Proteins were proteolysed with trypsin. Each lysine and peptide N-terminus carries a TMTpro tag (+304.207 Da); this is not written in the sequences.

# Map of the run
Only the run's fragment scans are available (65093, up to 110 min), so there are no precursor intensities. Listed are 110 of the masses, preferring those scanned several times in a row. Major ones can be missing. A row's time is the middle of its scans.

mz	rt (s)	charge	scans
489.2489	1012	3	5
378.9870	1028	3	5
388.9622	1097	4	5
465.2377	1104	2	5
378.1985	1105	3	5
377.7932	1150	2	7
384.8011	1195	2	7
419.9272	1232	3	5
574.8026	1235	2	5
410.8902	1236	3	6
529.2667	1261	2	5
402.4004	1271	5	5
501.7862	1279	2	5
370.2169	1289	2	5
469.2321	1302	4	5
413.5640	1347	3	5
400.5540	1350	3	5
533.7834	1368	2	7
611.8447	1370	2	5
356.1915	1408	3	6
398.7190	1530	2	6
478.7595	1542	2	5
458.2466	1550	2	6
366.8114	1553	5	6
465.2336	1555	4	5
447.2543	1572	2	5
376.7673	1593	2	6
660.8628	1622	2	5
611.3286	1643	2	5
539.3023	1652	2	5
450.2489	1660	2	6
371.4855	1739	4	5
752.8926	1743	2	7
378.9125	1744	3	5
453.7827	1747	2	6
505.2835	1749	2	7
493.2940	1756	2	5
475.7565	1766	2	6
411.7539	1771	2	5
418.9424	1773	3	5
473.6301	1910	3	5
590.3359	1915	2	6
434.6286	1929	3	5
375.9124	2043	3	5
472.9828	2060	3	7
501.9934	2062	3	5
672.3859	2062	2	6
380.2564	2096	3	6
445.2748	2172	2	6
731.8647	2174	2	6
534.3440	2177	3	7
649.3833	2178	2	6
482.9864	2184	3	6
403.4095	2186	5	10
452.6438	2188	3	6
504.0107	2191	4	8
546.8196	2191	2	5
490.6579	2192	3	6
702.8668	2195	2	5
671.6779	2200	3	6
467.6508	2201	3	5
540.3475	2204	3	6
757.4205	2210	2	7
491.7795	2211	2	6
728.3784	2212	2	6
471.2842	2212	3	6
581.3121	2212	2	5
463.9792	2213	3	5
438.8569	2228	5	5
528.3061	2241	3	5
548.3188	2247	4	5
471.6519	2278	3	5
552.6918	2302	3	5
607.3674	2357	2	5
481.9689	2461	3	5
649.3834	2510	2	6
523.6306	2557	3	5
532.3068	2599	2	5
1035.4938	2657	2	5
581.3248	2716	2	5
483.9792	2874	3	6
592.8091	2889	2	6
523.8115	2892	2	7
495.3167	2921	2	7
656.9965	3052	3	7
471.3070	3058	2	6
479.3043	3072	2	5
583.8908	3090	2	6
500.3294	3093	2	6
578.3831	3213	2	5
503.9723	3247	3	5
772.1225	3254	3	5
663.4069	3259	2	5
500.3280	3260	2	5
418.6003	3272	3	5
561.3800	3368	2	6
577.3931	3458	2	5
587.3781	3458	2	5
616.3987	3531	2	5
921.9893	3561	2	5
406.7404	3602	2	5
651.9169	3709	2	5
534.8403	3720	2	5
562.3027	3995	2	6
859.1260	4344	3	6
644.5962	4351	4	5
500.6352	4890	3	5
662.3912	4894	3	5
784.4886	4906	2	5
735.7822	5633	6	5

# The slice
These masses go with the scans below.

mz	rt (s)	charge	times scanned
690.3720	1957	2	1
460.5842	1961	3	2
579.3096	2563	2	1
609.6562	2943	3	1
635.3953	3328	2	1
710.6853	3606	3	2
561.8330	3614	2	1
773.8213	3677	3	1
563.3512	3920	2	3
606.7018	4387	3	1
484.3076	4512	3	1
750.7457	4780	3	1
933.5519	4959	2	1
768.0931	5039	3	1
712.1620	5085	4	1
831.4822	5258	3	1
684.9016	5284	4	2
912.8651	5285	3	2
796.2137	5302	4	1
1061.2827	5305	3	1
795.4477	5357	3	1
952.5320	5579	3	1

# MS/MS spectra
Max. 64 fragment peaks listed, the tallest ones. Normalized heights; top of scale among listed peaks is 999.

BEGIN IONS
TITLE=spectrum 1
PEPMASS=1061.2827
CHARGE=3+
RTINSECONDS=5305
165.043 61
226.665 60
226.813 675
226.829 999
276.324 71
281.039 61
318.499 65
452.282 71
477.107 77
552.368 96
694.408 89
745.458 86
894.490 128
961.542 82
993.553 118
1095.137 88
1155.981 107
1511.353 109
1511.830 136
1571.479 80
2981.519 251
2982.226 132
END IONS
Fragment annotation:
- y_2 +TK, 552.37
- y_14^2, 1095.14
- b_1 +F, 452.28
- b_3 +IE, 694.41
- b_5 +AE, 894.49
- b_6 +V, 993.55
- b_12^2, 961.54
Possible sequences:
  FIEAEVPGKVENVSFYVLTK, probability 90%

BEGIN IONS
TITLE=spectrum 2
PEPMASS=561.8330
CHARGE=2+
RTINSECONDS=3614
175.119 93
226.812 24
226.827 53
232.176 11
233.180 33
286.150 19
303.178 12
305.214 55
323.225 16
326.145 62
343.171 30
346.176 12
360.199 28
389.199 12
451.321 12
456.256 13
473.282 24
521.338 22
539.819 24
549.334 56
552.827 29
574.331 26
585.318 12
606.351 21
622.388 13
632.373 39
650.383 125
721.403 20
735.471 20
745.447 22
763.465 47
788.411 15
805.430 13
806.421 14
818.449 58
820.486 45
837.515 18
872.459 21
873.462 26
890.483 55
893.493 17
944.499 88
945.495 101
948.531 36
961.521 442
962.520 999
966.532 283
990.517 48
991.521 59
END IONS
Fragment annotation:
- y_1 +R, 175.12
- y_2 +Q, 303.18
- y_3 +G, 360.20
- y_4 +L, 473.28
- y_5 +T, 574.33
- y_6 +F, 721.40
- b_2 +PF, 549.33
- b_3 +T, 650.38
- b_4 +L, 763.47
- b_5 +G, 820.49
- y_2-NH3, 286.15
- y_3-NH3, 343.17
- y_4-NH3, 456.26
- b_3-H2O, 632.37
- a_2, 521.34
- a_3, 622.39
- a_4, 735.47
- prec-H2O^2, 552.83
- tag ion, 305.21
Possible sequences:
  PFTLGQR, probability 99%

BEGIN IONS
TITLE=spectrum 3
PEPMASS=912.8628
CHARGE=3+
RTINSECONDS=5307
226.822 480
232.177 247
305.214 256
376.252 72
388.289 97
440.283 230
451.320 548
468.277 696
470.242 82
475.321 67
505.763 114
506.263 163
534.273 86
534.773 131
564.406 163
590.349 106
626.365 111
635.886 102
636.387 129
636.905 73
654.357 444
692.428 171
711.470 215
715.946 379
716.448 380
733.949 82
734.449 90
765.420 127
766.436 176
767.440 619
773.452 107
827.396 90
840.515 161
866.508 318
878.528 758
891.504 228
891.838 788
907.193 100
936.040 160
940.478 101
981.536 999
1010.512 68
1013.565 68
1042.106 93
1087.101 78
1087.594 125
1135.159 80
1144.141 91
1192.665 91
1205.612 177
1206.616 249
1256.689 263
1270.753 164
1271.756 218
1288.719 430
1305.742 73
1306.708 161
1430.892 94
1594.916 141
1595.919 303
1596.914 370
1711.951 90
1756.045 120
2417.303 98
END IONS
Fragment annotation:
- y_1 +K, 451.32
- y_2 +I, 564.41
- y_3 +F, 711.47
- y_4 +E, 840.52
- y_5^2 +K, 636.91
- y_7 +GT, 1430.89
- y_7^2, 715.95
- y_8^2 +D, 773.45
- y_10 +PL, 1756.05
- y_10^2, 878.53
- y_11^2 +D, 936.04
- y_13^2 +LV, 1042.11
- y_14^2 +W, 1135.16
- b_1 +Y, 468.28
- b_2 +W, 654.36
- b_3 +L, 767.44
- b_4 +V, 866.51
- b_5 +D, 981.54
- b_8 +PLD, 1306.71
- b_12^2, 1013.57
- b_13^2 +F, 1087.10
- a_1, 440.28
- a_2, 626.37
- prec-NH3^3, 907.19
- tag ion, 305.21
- y_7^2 13C, 716.45
- b_13^2 13C, 1087.59
Possible sequences:
  YWLVDPLDGTKEFIK, probability 99%

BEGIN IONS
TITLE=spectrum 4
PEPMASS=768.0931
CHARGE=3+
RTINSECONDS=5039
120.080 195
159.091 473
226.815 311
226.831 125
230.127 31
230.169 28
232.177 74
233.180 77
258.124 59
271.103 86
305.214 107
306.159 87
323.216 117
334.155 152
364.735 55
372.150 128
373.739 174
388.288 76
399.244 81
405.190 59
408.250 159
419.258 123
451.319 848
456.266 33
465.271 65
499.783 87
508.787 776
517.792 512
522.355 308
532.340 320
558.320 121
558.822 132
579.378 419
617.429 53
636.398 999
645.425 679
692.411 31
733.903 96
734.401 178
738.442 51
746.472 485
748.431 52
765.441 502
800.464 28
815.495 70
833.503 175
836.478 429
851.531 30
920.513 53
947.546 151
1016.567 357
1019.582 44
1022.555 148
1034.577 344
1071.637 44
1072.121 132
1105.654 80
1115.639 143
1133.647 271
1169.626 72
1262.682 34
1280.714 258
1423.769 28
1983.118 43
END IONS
Fragment annotation:
- y_1 +K, 451.32
- y_2 +A, 522.36
- y_3 +G, 579.38
- y_4 +G, 636.40
- y_5 +E, 765.44
- y_6 +A, 836.48
- y_7 +W, 1022.56
- y_8 +F, 1169.63
- b_1 +N, 419.26
- b_2 +L, 532.34
- b_3 +L, 645.43
- b_4 +T, 746.47
- b_5 +S, 833.50
- b_6 +N, 947.55
- b_7 +S, 1034.58
- b_8 +V, 1133.65
- b_9 +F, 1280.71
- b_5-H2O, 815.50
- b_7-H2O, 1016.57
- b_8-H2O, 1115.64
- a_3, 617.43
- a_8, 1105.65
- internal WA-CO, 230.13
- internal WA, 258.12
- internal FW-CO, 306.16
- internal FW, 334.16
- internal FWA, 405.19
- imm F, 120.08
- imm W, 159.09
- tag ion, 305.21
Possible sequences:
  NLLTSNSVFWAEGGAK, probability 99%

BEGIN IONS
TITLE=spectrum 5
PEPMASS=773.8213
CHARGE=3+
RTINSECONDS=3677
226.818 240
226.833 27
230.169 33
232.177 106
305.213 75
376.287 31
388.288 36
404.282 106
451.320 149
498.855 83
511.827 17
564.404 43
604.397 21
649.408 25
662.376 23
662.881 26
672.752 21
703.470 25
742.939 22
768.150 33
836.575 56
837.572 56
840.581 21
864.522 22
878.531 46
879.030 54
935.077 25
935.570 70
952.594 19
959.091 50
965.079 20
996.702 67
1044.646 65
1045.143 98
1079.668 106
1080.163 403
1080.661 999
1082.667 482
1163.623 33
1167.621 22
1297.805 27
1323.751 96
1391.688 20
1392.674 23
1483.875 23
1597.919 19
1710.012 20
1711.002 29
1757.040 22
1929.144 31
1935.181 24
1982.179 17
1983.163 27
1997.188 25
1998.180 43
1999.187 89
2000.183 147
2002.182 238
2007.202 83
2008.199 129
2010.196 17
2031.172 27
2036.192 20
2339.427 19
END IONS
Fragment annotation:
- y_1 +K, 451.32
- y_2 +I, 564.40
- y_3 +K, 996.70
- y_3^2, 498.86
- y_5 +WD, 1297.81
- y_5^2, 649.41
- y_7 +GE, 1483.88
- b_1 +V, 404.28
- b_2 +K, 836.58
- b_4^2 +GE, 511.83
- b_6 +WD, 1323.75
- b_6^2, 662.38
- b_7^2 +K, 878.53
- b_8^2 +I, 935.08
- a_1, 376.29
- prec-NH3^3, 768.15
- tag ion, 305.21
- b_6^2 13C, 662.88
- b_2 13C, 837.57
- b_7^2 13C, 879.03
Possible sequences:
  VKGEWDKIK, probability 99%

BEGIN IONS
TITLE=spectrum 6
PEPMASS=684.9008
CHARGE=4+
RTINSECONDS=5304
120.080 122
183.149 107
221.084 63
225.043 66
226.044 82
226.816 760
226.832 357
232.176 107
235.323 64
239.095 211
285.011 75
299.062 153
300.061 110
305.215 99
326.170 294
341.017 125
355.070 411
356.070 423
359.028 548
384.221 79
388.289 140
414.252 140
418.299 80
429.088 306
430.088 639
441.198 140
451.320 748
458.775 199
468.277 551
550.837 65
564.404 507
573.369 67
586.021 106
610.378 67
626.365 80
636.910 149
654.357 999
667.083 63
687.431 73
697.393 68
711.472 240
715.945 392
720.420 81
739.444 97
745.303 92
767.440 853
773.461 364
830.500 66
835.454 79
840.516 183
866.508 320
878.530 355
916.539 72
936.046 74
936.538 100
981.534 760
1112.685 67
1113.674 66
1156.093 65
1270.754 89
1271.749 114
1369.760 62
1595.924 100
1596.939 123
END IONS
Same neutral mass as scan 3, in a different charge state and at about the same time. The peaks in common include scan 3's y_2, y_3, y_4, y_5^2, y_7^2, y_8^2, y_10^2 and y_11^2.
Fragment annotation:
- y_1 +K, 451.32
- y_2 +I, 564.40
- y_3 +F, 711.47
- y_4 +E, 840.52
- y_5^2 +K, 636.91
- y_6^2 +T, 687.43
- y_7^2 +G, 715.95
- y_8^2 +D, 773.46
- y_10^2 +PL, 878.53
- y_10^3, 586.02
- y_11^2 +D, 936.05
- b_1 +Y, 468.28
- b_2 +W, 654.36
- b_3 +L, 767.44
- b_4 +V, 866.51
- b_5 +D, 981.53
- a_2, 626.37
- a_3, 739.44
- internal DPL, 326.17
- internal DPLD, 441.20
- internal GTKE, 720.42
- internal PLDGTK, 916.54
- imm F, 120.08
- tag ion, 305.22
Possible sequences:
  YWLVDPLDGTKEFIK, probability 99%

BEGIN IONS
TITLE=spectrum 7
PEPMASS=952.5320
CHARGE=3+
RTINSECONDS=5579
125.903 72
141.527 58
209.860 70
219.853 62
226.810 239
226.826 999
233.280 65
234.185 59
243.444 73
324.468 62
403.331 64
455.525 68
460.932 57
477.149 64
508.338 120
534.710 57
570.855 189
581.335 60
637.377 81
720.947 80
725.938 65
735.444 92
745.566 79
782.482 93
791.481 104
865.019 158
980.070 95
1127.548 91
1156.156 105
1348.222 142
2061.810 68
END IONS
Fragment annotation:
- y_2 +GK, 508.34
- y_3 +E, 637.38
- y_7, 1127.55
- b_8^2, 570.86
- b_12^2, 791.48
- b_13^2 +F, 865.02
- b_15^2 +TE, 980.07
- b_11-H2O^2, 725.94
- b_12-H2O^2, 782.48
Possible sequences:
  VALRPLADINTIFTEMEEGK, probability 90%

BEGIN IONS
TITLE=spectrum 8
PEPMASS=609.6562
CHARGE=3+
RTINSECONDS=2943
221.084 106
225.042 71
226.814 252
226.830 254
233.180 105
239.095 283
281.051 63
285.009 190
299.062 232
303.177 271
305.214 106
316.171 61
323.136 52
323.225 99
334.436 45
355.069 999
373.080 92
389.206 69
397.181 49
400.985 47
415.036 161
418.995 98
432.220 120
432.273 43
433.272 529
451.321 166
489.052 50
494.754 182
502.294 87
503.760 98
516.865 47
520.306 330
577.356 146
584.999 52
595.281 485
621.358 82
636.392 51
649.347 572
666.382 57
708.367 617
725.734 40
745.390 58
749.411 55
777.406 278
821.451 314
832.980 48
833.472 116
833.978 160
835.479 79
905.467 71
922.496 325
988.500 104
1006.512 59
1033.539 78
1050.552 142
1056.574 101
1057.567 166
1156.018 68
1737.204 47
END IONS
Fragment annotation:
- y_2 +QR, 303.18
- y_3 +E, 432.22
- y_4 +Y, 595.28
- y_5 +L, 708.37
- y_6 +L, 821.45
- y_7 +T, 922.50
- y_8 +Q, 1050.55
- b_1 +Q, 433.27
- b_2 +S, 520.31
- b_3 +E, 649.35
- b_4 +Q, 777.41
- b_5 +Q, 905.47
- b_6 +T, 1006.51
- y_8-NH3, 1033.54
- b_2-H2O, 502.29
- b_6-H2O, 988.50
- a_3, 621.36
- a_4, 749.41
- tag ion, 305.21
Possible sequences:
  QSEQQTLLYEQR, probability 99%

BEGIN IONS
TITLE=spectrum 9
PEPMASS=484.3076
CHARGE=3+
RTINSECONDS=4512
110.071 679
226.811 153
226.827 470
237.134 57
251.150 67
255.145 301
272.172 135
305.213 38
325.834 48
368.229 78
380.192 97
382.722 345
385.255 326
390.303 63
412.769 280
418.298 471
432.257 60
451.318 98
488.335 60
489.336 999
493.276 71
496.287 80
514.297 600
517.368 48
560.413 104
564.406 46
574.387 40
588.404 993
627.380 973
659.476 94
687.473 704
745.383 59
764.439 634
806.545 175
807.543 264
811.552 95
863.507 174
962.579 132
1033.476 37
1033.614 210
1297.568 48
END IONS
Fragment annotation:
- y_2 +PR, 272.17
- y_3 +L, 385.26
- y_4 +E, 514.30
- y_5 +L, 627.38
- y_6 +H, 764.44
- y_6^2, 382.72
- y_7 +V, 863.51
- y_7^2, 432.26
- y_8 +V, 962.58
- y_9 +A, 1033.61
- b_1 +L, 418.30
- b_2 +A, 489.34
- b_3 +V, 588.40
- b_4 +V, 687.47
- b_5^2 +H, 412.77
- y_2-NH3, 255.15
- y_3-NH3, 368.23
- y_4-H2O, 496.29
- a_1, 390.30
- a_3, 560.41
- a_4, 659.48
- internal VH, 237.13
- internal HL, 251.15
- internal HLE, 380.19
- internal HLEL, 493.28
- imm H, 110.07
- tag ion, 305.21
Possible sequences:
  LAVVHLELPR, probability 50%
  LAVVHLEIPR, probability 50%
I/L variants: identical fragment masses.

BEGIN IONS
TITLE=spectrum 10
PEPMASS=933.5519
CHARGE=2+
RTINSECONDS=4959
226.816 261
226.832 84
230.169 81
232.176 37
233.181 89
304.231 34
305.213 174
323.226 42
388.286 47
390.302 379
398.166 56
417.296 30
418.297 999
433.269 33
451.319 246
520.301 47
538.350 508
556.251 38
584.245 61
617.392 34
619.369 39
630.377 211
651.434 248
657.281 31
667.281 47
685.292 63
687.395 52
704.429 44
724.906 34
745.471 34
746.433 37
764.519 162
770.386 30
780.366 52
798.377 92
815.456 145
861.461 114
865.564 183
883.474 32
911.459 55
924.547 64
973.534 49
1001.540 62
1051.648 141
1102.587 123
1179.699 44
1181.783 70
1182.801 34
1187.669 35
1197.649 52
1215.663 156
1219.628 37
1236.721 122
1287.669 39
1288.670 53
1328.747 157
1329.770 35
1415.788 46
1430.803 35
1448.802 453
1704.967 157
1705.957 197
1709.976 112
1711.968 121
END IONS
Fragment annotation:
- y_1 +K, 451.32
- y_2 +S, 538.35
- y_3 +I, 651.43
- y_4 +L, 764.52
- y_5 +T, 865.56
- y_6 +W, 1051.65
- y_7 +Q, 1179.70
- y_8 +G, 1236.72
- y_10 +PD, 1448.80
- y_10^2, 724.91
- b_1 +L, 418.30
- b_3 +PD, 630.38
- b_4 +G, 687.40
- b_5 +Q, 815.46
- b_6 +W, 1001.54
- b_7 +T, 1102.59
- b_8 +L, 1215.66
- b_9 +I, 1328.75
- b_10 +S, 1415.79
- y_10-H2O, 1430.80
- b_8-H2O, 1197.65
- a_1, 390.30
- a_6, 973.53
- a_8, 1187.67
- prec-H2O^2, 924.55
- internal PDGQ, 398.17
- internal PDGQW, 584.25
- internal PDGQWT, 685.29
- tag ion, 305.21
Possible sequences:
  LPDGQWTLISK, probability 99%
Further peaks fit a co-eluting peptide: QLAEDPFNNWVALNKK, charge 3, m/z 933.87; its peaks: b_3 617.39, b_4 746.43, b_5 861.46, y_5 1181.78, b_8 1219.63

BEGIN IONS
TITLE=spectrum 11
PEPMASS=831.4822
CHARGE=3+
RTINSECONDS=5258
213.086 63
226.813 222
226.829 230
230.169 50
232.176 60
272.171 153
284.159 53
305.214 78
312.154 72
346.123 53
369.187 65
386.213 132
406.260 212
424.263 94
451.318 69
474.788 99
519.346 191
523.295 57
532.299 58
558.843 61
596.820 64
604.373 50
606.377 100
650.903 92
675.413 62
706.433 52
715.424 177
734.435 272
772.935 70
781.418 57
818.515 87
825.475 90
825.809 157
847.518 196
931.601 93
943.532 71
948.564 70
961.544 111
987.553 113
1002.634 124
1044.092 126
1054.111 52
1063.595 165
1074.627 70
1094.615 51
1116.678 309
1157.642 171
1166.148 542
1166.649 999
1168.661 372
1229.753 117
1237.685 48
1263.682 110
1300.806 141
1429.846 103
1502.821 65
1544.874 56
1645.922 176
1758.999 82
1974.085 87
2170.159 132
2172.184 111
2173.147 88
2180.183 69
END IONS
Fragment annotation:
- y_2 +PR, 272.17
- y_3 +N, 386.21
- y_4 +K, 818.52
- y_5 +L, 931.60
- y_6 +A, 1002.63
- y_7 +N, 1116.68
- y_7^2, 558.84
- y_8 +I, 1229.75
- y_9 +A, 1300.81
- y_9^2, 650.90
- y_10 +E, 1429.85
- y_10^2, 715.42
- y_11 +D, 1544.87
- y_11^2, 772.94
- y_12 +T, 1645.92
- y_13 +L, 1759.00
- y_15 +SQ, 1974.09
- y_15^2, 987.55
- y_16^2 +I, 1044.09
- b_1 +T, 406.26
- b_2 +I, 519.35
- b_3 +S, 606.38
- b_4 +Q, 734.44
- b_5 +L, 847.52
- b_6 +T, 948.56
- b_7 +D, 1063.60
- b_9 +EA, 1263.68
- b_14^2, 1054.11
- y_3-NH3, 369.19
- prec-H2O^3, 825.48
- prec-NH3^3, 825.81
- internal TDE, 346.12
- tag ion, 305.21
Possible sequences:
  TISQLTDEAINALKNPR, probability 99%

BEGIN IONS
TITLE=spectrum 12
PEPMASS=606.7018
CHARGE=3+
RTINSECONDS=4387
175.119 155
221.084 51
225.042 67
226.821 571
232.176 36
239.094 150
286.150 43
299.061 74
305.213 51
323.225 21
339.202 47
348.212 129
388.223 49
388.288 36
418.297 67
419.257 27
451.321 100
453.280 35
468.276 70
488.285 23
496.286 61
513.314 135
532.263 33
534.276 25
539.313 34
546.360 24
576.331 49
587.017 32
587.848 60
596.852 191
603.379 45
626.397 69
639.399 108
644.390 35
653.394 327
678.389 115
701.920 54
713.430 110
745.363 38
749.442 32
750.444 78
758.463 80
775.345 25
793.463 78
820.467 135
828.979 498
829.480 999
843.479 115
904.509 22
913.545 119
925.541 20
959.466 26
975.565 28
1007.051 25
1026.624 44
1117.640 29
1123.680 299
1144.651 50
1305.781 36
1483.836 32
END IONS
Fragment annotation:
- y_1 +R, 175.12
- y_4 +PLQ, 513.31
- y_5 +L, 626.40
- y_6 +S, 713.43
- y_8 +SL, 913.55
- y_9 +L, 1026.62
- y_10 +P, 1123.68
- b_1 +Y, 468.28
- b_2 +A, 539.31
- b_3^2 +R, 348.21
- b_5^2 +PL, 453.28
- b_8^2 +SLS, 596.85
- b_9 +L, 1305.78
- b_9^2, 653.39
- b_10^2 +P, 701.92
- b_11^2 +L, 758.46
- y_2-NH3, 286.15
- y_4-NH3, 496.29
- b_3-NH3, 678.39
- b_3-H2O^2, 339.20
- b_4-NH3^2, 388.22
- b_6-NH3, 975.57
- b_6-NH3^2, 488.29
- b_8-H2O^2, 587.85
- b_9-H2O^2, 644.39
- tag ion, 305.21
Possible sequences:
  YARPLSLSLPLQR, probability 99%

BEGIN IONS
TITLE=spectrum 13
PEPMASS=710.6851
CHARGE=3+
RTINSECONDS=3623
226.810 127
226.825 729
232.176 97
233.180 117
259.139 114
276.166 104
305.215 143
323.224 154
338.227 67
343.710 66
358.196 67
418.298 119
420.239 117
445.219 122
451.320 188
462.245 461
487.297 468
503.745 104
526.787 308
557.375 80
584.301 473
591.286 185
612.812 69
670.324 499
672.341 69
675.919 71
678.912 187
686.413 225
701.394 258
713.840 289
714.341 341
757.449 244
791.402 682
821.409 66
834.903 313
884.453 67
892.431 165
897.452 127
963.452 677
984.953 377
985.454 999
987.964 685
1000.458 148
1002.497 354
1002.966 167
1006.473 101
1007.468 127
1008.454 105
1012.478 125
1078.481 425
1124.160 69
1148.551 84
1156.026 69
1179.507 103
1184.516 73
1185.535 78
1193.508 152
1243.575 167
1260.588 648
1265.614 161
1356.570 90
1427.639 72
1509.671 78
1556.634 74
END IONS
Fragment annotation:
- y_2 +TR, 276.17
- y_3 +W, 462.25
- y_4 +E, 591.29
- y_6 +SI, 791.40
- y_8 +GD, 963.45
- y_9 +N[Deamidated], 1078.48
- y_10 +D, 1193.51
- y_11 +Y, 1356.57
- y_13 +EA, 1556.63
- b_1 +L, 418.30
- b_6^2, 526.79
- b_7^2 +N[Deamidated], 584.30
- b_8^2 +G, 612.81
- b_9^2 +D, 670.32
- b_10^2 +S, 713.84
- b_12^2 +IE, 834.90
- y_2-NH3, 259.14
- y_3-NH3, 445.22
- b_2-NH3, 557.38
- b_3-NH3, 686.41
- b_3-NH3^2, 343.71
- b_4-NH3, 757.45
- tag ion, 305.22
- b_10^2 13C, 714.34
Possible sequences:
  LREAYDN[Deamidated]GDSIEWTR, probability 99%

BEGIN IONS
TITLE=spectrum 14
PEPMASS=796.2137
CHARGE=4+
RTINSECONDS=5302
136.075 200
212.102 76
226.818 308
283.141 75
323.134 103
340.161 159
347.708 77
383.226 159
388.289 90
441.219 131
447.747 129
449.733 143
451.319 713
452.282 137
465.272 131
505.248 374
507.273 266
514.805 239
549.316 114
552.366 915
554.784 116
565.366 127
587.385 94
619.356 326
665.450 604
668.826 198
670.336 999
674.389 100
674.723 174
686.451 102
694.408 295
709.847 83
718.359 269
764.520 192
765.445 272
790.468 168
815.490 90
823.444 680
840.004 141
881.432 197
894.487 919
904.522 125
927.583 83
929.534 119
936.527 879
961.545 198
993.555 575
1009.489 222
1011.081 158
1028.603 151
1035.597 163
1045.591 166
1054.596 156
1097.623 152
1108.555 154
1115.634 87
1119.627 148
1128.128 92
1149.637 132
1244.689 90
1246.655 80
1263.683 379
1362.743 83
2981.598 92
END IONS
Same neutral mass as scan 1, at another charge and at about the same time. Shared peaks include scan 1's b_1, b_3, b_5, b_6, b_12^2 and y_2.
Fragment annotation:
- y_1 +K, 451.32
- y_2 +T, 552.37
- y_3 +L, 665.45
- y_4 +V, 764.52
- y_5 +Y, 927.58
- b_1 +F, 452.28
- b_2 +I, 565.37
- b_3 +E, 694.41
- b_4 +A, 765.45
- b_5 +E, 894.49
- b_6 +V, 993.56
- b_9^2 +PGK, 790.47
- b_10^2 +V, 840.00
- b_11^2 +E, 904.52
- b_12^2 +N, 961.55
- b_13^2 +V, 1011.08
- b_14^2 +S, 1054.60
- b_15^2 +F, 1128.13
- b_14-H2O^2, 1045.59
- internal PGK, 587.39
- internal VPGK, 686.45
- internal PGKVE, 815.49
- internal PGKVEN, 929.53
- imm Y, 136.08
Possible sequences:
  FIEAEVPGKVENVSFYVLTK, probability 99%

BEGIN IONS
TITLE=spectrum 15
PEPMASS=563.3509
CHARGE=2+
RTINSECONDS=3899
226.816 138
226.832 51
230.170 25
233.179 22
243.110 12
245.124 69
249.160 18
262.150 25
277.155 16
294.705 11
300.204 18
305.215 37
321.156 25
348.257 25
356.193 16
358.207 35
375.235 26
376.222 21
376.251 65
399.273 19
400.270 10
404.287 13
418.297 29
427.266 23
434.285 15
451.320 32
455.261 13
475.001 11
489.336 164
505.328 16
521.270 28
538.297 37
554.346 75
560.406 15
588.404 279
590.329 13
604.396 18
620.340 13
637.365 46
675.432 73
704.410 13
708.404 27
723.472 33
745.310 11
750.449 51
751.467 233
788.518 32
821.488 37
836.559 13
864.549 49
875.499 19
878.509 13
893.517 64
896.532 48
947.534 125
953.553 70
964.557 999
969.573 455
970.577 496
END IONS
Fragment annotation:
- y_2 +SR, 262.15
- y_3 +L, 375.24
- y_4 +Y, 538.30
- y_5 +V, 637.37
- y_6 +L, 750.45
- b_1 +A, 376.25
- b_2 +L, 489.34
- b_3 +V, 588.40
- b_4 +Y, 751.47
- b_5 +L, 864.55
- y_2-NH3, 245.12
- y_3-NH3, 358.21
- y_4-NH3, 521.27
- y_5-NH3, 620.34
- a_1, 348.26
- a_3, 560.41
- a_4, 723.47
- a_5, 836.56
- prec-H2O^2, 554.35
- internal LVY, 376.22
- tag ion, 305.22
Possible sequences:
  ALVYLSR, probability 99%

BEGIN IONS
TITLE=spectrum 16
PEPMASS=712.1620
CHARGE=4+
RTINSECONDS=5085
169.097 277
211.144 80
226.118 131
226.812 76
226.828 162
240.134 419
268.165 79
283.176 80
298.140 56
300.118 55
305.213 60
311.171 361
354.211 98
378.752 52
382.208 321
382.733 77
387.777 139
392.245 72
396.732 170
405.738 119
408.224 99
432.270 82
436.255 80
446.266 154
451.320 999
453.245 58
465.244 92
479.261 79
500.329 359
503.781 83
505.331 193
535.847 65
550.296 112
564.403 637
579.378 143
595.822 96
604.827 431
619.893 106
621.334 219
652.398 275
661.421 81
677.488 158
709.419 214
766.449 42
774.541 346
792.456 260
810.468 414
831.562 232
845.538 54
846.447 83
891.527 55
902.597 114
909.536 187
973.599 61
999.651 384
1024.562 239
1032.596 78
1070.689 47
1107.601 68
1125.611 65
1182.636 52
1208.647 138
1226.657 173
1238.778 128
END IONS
Fragment annotation:
- y_1 +K, 451.32
- y_2 +I, 564.40
- y_3 +L, 677.49
- y_4 +P, 774.54
- y_4^2, 387.78
- y_5 +G, 831.56
- y_6 +A, 902.60
- y_7 +P, 999.65
- y_7^2, 500.33
- y_8 +A, 1070.69
- y_8^2, 535.85
- y_10 +PA, 1238.78
- y_10^2, 619.89
- b_1 +S, 392.25
- b_2 +L, 505.33
- b_3 +F, 652.40
- b_4 +G, 709.42
- b_5 +T, 810.47
- b_6 +V, 909.54
- b_7 +D, 1024.56
- b_8 +T, 1125.61
- b_9 +T, 1226.66
- b_5-H2O, 792.46
- b_6-H2O, 891.53
- b_8-H2O, 1107.60
- b_9-H2O, 1208.65
- internal PA, 169.10
- internal PL, 211.14
- internal PAG, 226.12
- internal PAA, 240.13
- internal GPL, 268.17
- internal PAAA, 311.17
- internal PAAAA, 382.21
- internal PAAPA, 408.22
- internal PAGPL, 436.26
- internal PAAPAG, 465.24
- internal PAAAAP, 479.26
- tag ion, 305.21
Possible sequences:
  SLFGTVDTTPAAAAPAAPAGPLIK, probability 99%

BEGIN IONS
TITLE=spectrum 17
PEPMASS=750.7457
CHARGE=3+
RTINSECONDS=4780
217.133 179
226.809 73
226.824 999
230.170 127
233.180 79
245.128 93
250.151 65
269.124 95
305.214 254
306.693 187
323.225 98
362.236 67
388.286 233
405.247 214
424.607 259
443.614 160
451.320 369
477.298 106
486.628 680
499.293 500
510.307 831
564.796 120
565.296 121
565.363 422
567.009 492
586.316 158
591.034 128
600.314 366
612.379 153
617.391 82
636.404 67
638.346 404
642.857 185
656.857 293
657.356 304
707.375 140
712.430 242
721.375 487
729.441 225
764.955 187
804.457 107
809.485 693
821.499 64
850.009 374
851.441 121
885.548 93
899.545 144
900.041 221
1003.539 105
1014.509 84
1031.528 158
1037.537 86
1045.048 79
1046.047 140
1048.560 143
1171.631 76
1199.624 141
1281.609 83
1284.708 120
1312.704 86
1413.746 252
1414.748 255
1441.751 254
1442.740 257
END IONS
Fragment annotation:
- y_1 +K, 451.32
- y_2 +N, 565.36
- y_3 +F, 712.43
- y_4 +P, 809.49
- y_4^2, 405.25
- b_5, 1031.53
- b_6^2 +P, 564.80
- b_7 +A, 1199.62
- b_7^2, 600.31
- b_8 +L, 1312.70
- b_8^2, 656.86
- b_9 +E, 1441.75
- b_9^2, 721.38
- b_4-NH3, 851.44
- b_5-NH3, 1014.51
- a_5, 1003.54
- a_7, 1171.63
- a_8, 1284.71
- a_9, 1413.75
- tag ion, 305.21
- b_6^2 13C, 565.30
- b_8^2 13C, 657.36
- a_9 13C, 1414.75
Possible sequences:
  MREFYPALEPFNK, probability 98%

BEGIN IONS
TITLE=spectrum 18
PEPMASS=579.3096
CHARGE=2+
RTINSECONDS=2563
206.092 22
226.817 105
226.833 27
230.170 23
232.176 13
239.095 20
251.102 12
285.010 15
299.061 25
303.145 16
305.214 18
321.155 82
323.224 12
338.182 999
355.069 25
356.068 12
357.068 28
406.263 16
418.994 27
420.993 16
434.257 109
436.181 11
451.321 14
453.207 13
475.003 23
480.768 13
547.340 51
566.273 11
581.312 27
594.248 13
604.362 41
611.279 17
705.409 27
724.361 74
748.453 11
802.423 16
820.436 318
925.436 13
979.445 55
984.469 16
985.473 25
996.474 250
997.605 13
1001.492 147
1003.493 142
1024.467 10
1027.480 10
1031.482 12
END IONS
Fragment annotation:
- y_2 +YR, 338.18
- y_3 +D, 453.21
- y_5 +GT, 611.28
- y_6 +L, 724.36
- b_1 +E, 434.26
- b_2 +L, 547.34
- b_3 +G, 604.36
- b_4 +T, 705.41
- b_5 +D, 820.44
- y_2-NH3, 321.16
- y_3-NH3, 436.18
- y_5-NH3, 594.25
- b_5-H2O, 802.42
- a_1, 406.26
- tag ion, 305.21
Possible sequences:
  ELGTDYR, probability 95%

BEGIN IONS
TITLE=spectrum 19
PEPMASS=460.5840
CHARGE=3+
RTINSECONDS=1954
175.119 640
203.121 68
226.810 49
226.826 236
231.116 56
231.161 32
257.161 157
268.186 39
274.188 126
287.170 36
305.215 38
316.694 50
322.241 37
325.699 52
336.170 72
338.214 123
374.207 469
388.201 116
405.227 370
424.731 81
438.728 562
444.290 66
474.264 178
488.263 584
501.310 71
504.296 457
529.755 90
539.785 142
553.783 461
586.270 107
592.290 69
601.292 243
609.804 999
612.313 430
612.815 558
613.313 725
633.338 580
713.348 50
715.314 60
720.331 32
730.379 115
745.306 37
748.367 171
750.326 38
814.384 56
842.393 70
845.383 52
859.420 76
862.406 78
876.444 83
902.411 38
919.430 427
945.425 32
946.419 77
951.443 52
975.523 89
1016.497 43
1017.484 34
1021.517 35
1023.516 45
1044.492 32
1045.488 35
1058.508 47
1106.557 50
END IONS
Fragment annotation:
- y_1 +R, 175.12
- y_2 +V, 274.19
- y_3 +M, 405.23
- y_4 +V, 504.30
- y_5 +E, 633.34
- y_6 +D, 748.37
- y_7 +N, 862.41
- y_8 +G, 919.43
- b_1^2 +R, 231.16
- b_3^2 +GN, 316.69
- b_4^2 +D, 374.21
- b_5 +E, 876.44
- b_5^2, 438.73
- b_6 +V, 975.52
- b_6^2, 488.26
- b_7 +M, 1106.56
- b_7^2, 553.78
- y_2-NH3, 257.16
- y_3-NH3, 388.20
- y_7-NH3, 845.38
- y_8-NH3, 902.41
- b_2-NH3, 501.31
- b_4-NH3, 730.38
- b_5-NH3, 859.42
- internal VM-CO, 203.12
- internal VM, 231.12
- tag ion, 305.22
Possible sequences:
  RGNDEVMVR, probability 99%

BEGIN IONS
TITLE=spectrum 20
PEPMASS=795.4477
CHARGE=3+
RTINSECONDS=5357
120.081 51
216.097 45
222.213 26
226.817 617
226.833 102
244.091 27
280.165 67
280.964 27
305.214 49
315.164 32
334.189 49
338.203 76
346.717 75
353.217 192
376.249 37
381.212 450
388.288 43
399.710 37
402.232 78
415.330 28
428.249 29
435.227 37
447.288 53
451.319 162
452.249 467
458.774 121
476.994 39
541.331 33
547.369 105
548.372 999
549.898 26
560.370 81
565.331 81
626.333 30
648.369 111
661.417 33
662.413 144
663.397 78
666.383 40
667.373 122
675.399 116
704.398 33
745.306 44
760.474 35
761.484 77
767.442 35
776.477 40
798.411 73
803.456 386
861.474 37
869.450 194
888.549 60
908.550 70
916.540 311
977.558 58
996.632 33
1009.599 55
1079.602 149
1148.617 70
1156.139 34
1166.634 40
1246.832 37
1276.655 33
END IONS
Fragment annotation:
- y_1 +K, 451.32
- y_2 +P, 548.37
- y_3 +D, 663.40
- y_4 +L, 776.48
- y_6 +SN, 977.56
- b_1 +A, 376.25
- b_2 +A, 447.29
- b_3 +L, 560.37
- b_4 +D, 675.40
- b_5 +Q, 803.46
- b_6 +L, 916.54
- b_7 +Y, 1079.60
- b_8 +S, 1166.63
- b_8-H2O, 1148.62
- a_6, 888.55
- internal LSN, 315.16
- internal LSNL, 428.25
- tag ion, 305.21
Possible sequences:
  AALDQLYSQLSNLDPK, probability 99%

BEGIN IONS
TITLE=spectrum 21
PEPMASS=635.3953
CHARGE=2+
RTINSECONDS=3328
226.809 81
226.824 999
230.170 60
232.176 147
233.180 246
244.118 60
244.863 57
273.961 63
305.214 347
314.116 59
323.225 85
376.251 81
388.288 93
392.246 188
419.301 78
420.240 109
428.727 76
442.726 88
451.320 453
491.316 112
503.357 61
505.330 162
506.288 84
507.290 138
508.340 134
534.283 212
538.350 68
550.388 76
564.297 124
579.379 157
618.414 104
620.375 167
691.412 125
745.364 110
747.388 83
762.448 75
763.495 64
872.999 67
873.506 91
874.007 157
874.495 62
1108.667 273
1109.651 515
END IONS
Fragment annotation:
- y_1 +K, 451.32
- y_2 +G, 508.34
- y_3 +A, 579.38
- y_5 +LA, 763.50
- b_1 +A, 376.25
- b_2 +M, 507.29
- b_3 +L, 620.38
- b_4 +A, 691.41
- b_5 +A, 762.45
- y_2-NH3, 491.32
- tag ion, 305.21
Possible sequences:
  AMLAAGK, probability 99%

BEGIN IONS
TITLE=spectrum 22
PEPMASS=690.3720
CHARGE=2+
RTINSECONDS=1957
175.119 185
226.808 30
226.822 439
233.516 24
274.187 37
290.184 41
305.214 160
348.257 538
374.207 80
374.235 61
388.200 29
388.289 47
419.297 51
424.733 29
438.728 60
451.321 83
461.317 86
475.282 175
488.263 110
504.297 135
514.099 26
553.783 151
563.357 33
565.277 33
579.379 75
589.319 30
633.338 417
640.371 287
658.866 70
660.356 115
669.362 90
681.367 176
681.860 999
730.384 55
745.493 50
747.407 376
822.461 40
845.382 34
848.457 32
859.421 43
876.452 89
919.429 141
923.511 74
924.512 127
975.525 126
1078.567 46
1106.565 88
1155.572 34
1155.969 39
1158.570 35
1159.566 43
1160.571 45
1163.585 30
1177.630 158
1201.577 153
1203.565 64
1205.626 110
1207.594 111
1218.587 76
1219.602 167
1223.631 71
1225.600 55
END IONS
Same neutral mass as scan 19, in a different charge state and at about the same time. Recurring here: that scan's b_6^2, b_7, b_7^2, y_1, y_2, y_4, y_5 and y_8.
Fragment annotation:
- y_1 +R, 175.12
- y_2 +V, 274.19
- y_4 +VM, 504.30
- y_5 +E, 633.34
- y_8 +GND, 919.43
- b_1 +R, 461.32
- b_4 +GND, 747.41
- b_4^2, 374.21
- b_5 +E, 876.45
- b_5^2, 438.73
- b_6 +V, 975.53
- b_6^2, 488.26
- b_7 +M, 1106.57
- b_7^2, 553.78
- b_8 +V, 1205.63
- y_3-NH3, 388.20
- y_7-NH3, 845.38
- b_4-NH3, 730.38
- b_5-NH3, 859.42
- a_5, 848.46
- a_7, 1078.57
- a_8, 1177.63
- prec-H2O^2, 681.37
- prec-NH3^2, 681.86
- tag ion, 305.21
Possible sequences:
  RGNDEVMVR, probability 99%

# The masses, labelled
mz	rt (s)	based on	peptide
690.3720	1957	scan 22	RGNDEVMVR
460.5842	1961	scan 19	RGNDEVMVR
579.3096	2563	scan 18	ELGTDYR
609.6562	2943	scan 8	QSEQQTLLYEQR
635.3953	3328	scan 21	AMLAAGK
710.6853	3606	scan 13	LREAYDN[Deamidated]GDSIEWTR
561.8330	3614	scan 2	PFTLGQR
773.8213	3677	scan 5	VKGEWDKIK
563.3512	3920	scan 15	ALVYLSR
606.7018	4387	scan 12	YARPLSLSLPLQR
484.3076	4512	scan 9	LAVVHLELPR (I or L uncertain)
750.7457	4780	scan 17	MREFYPALEPFNK
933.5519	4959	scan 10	LPDGQWTLISK
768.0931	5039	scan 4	NLLTSNSVFWAEGGAK
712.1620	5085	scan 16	SLFGTVDTTPAAAAPAAPAGPLIK
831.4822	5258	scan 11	TISQLTDEAINALKNPR
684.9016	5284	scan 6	YWLVDPLDGTKEFIK
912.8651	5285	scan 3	YWLVDPLDGTKEFIK
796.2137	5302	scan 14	FIEAEVPGKVENVSFYVLTK
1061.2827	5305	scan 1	FIEAEVPGKVENVSFYVLTK
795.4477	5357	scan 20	AALDQLYSQLSNLDPK
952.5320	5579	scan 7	VALRPLADINTIFTEMEEGK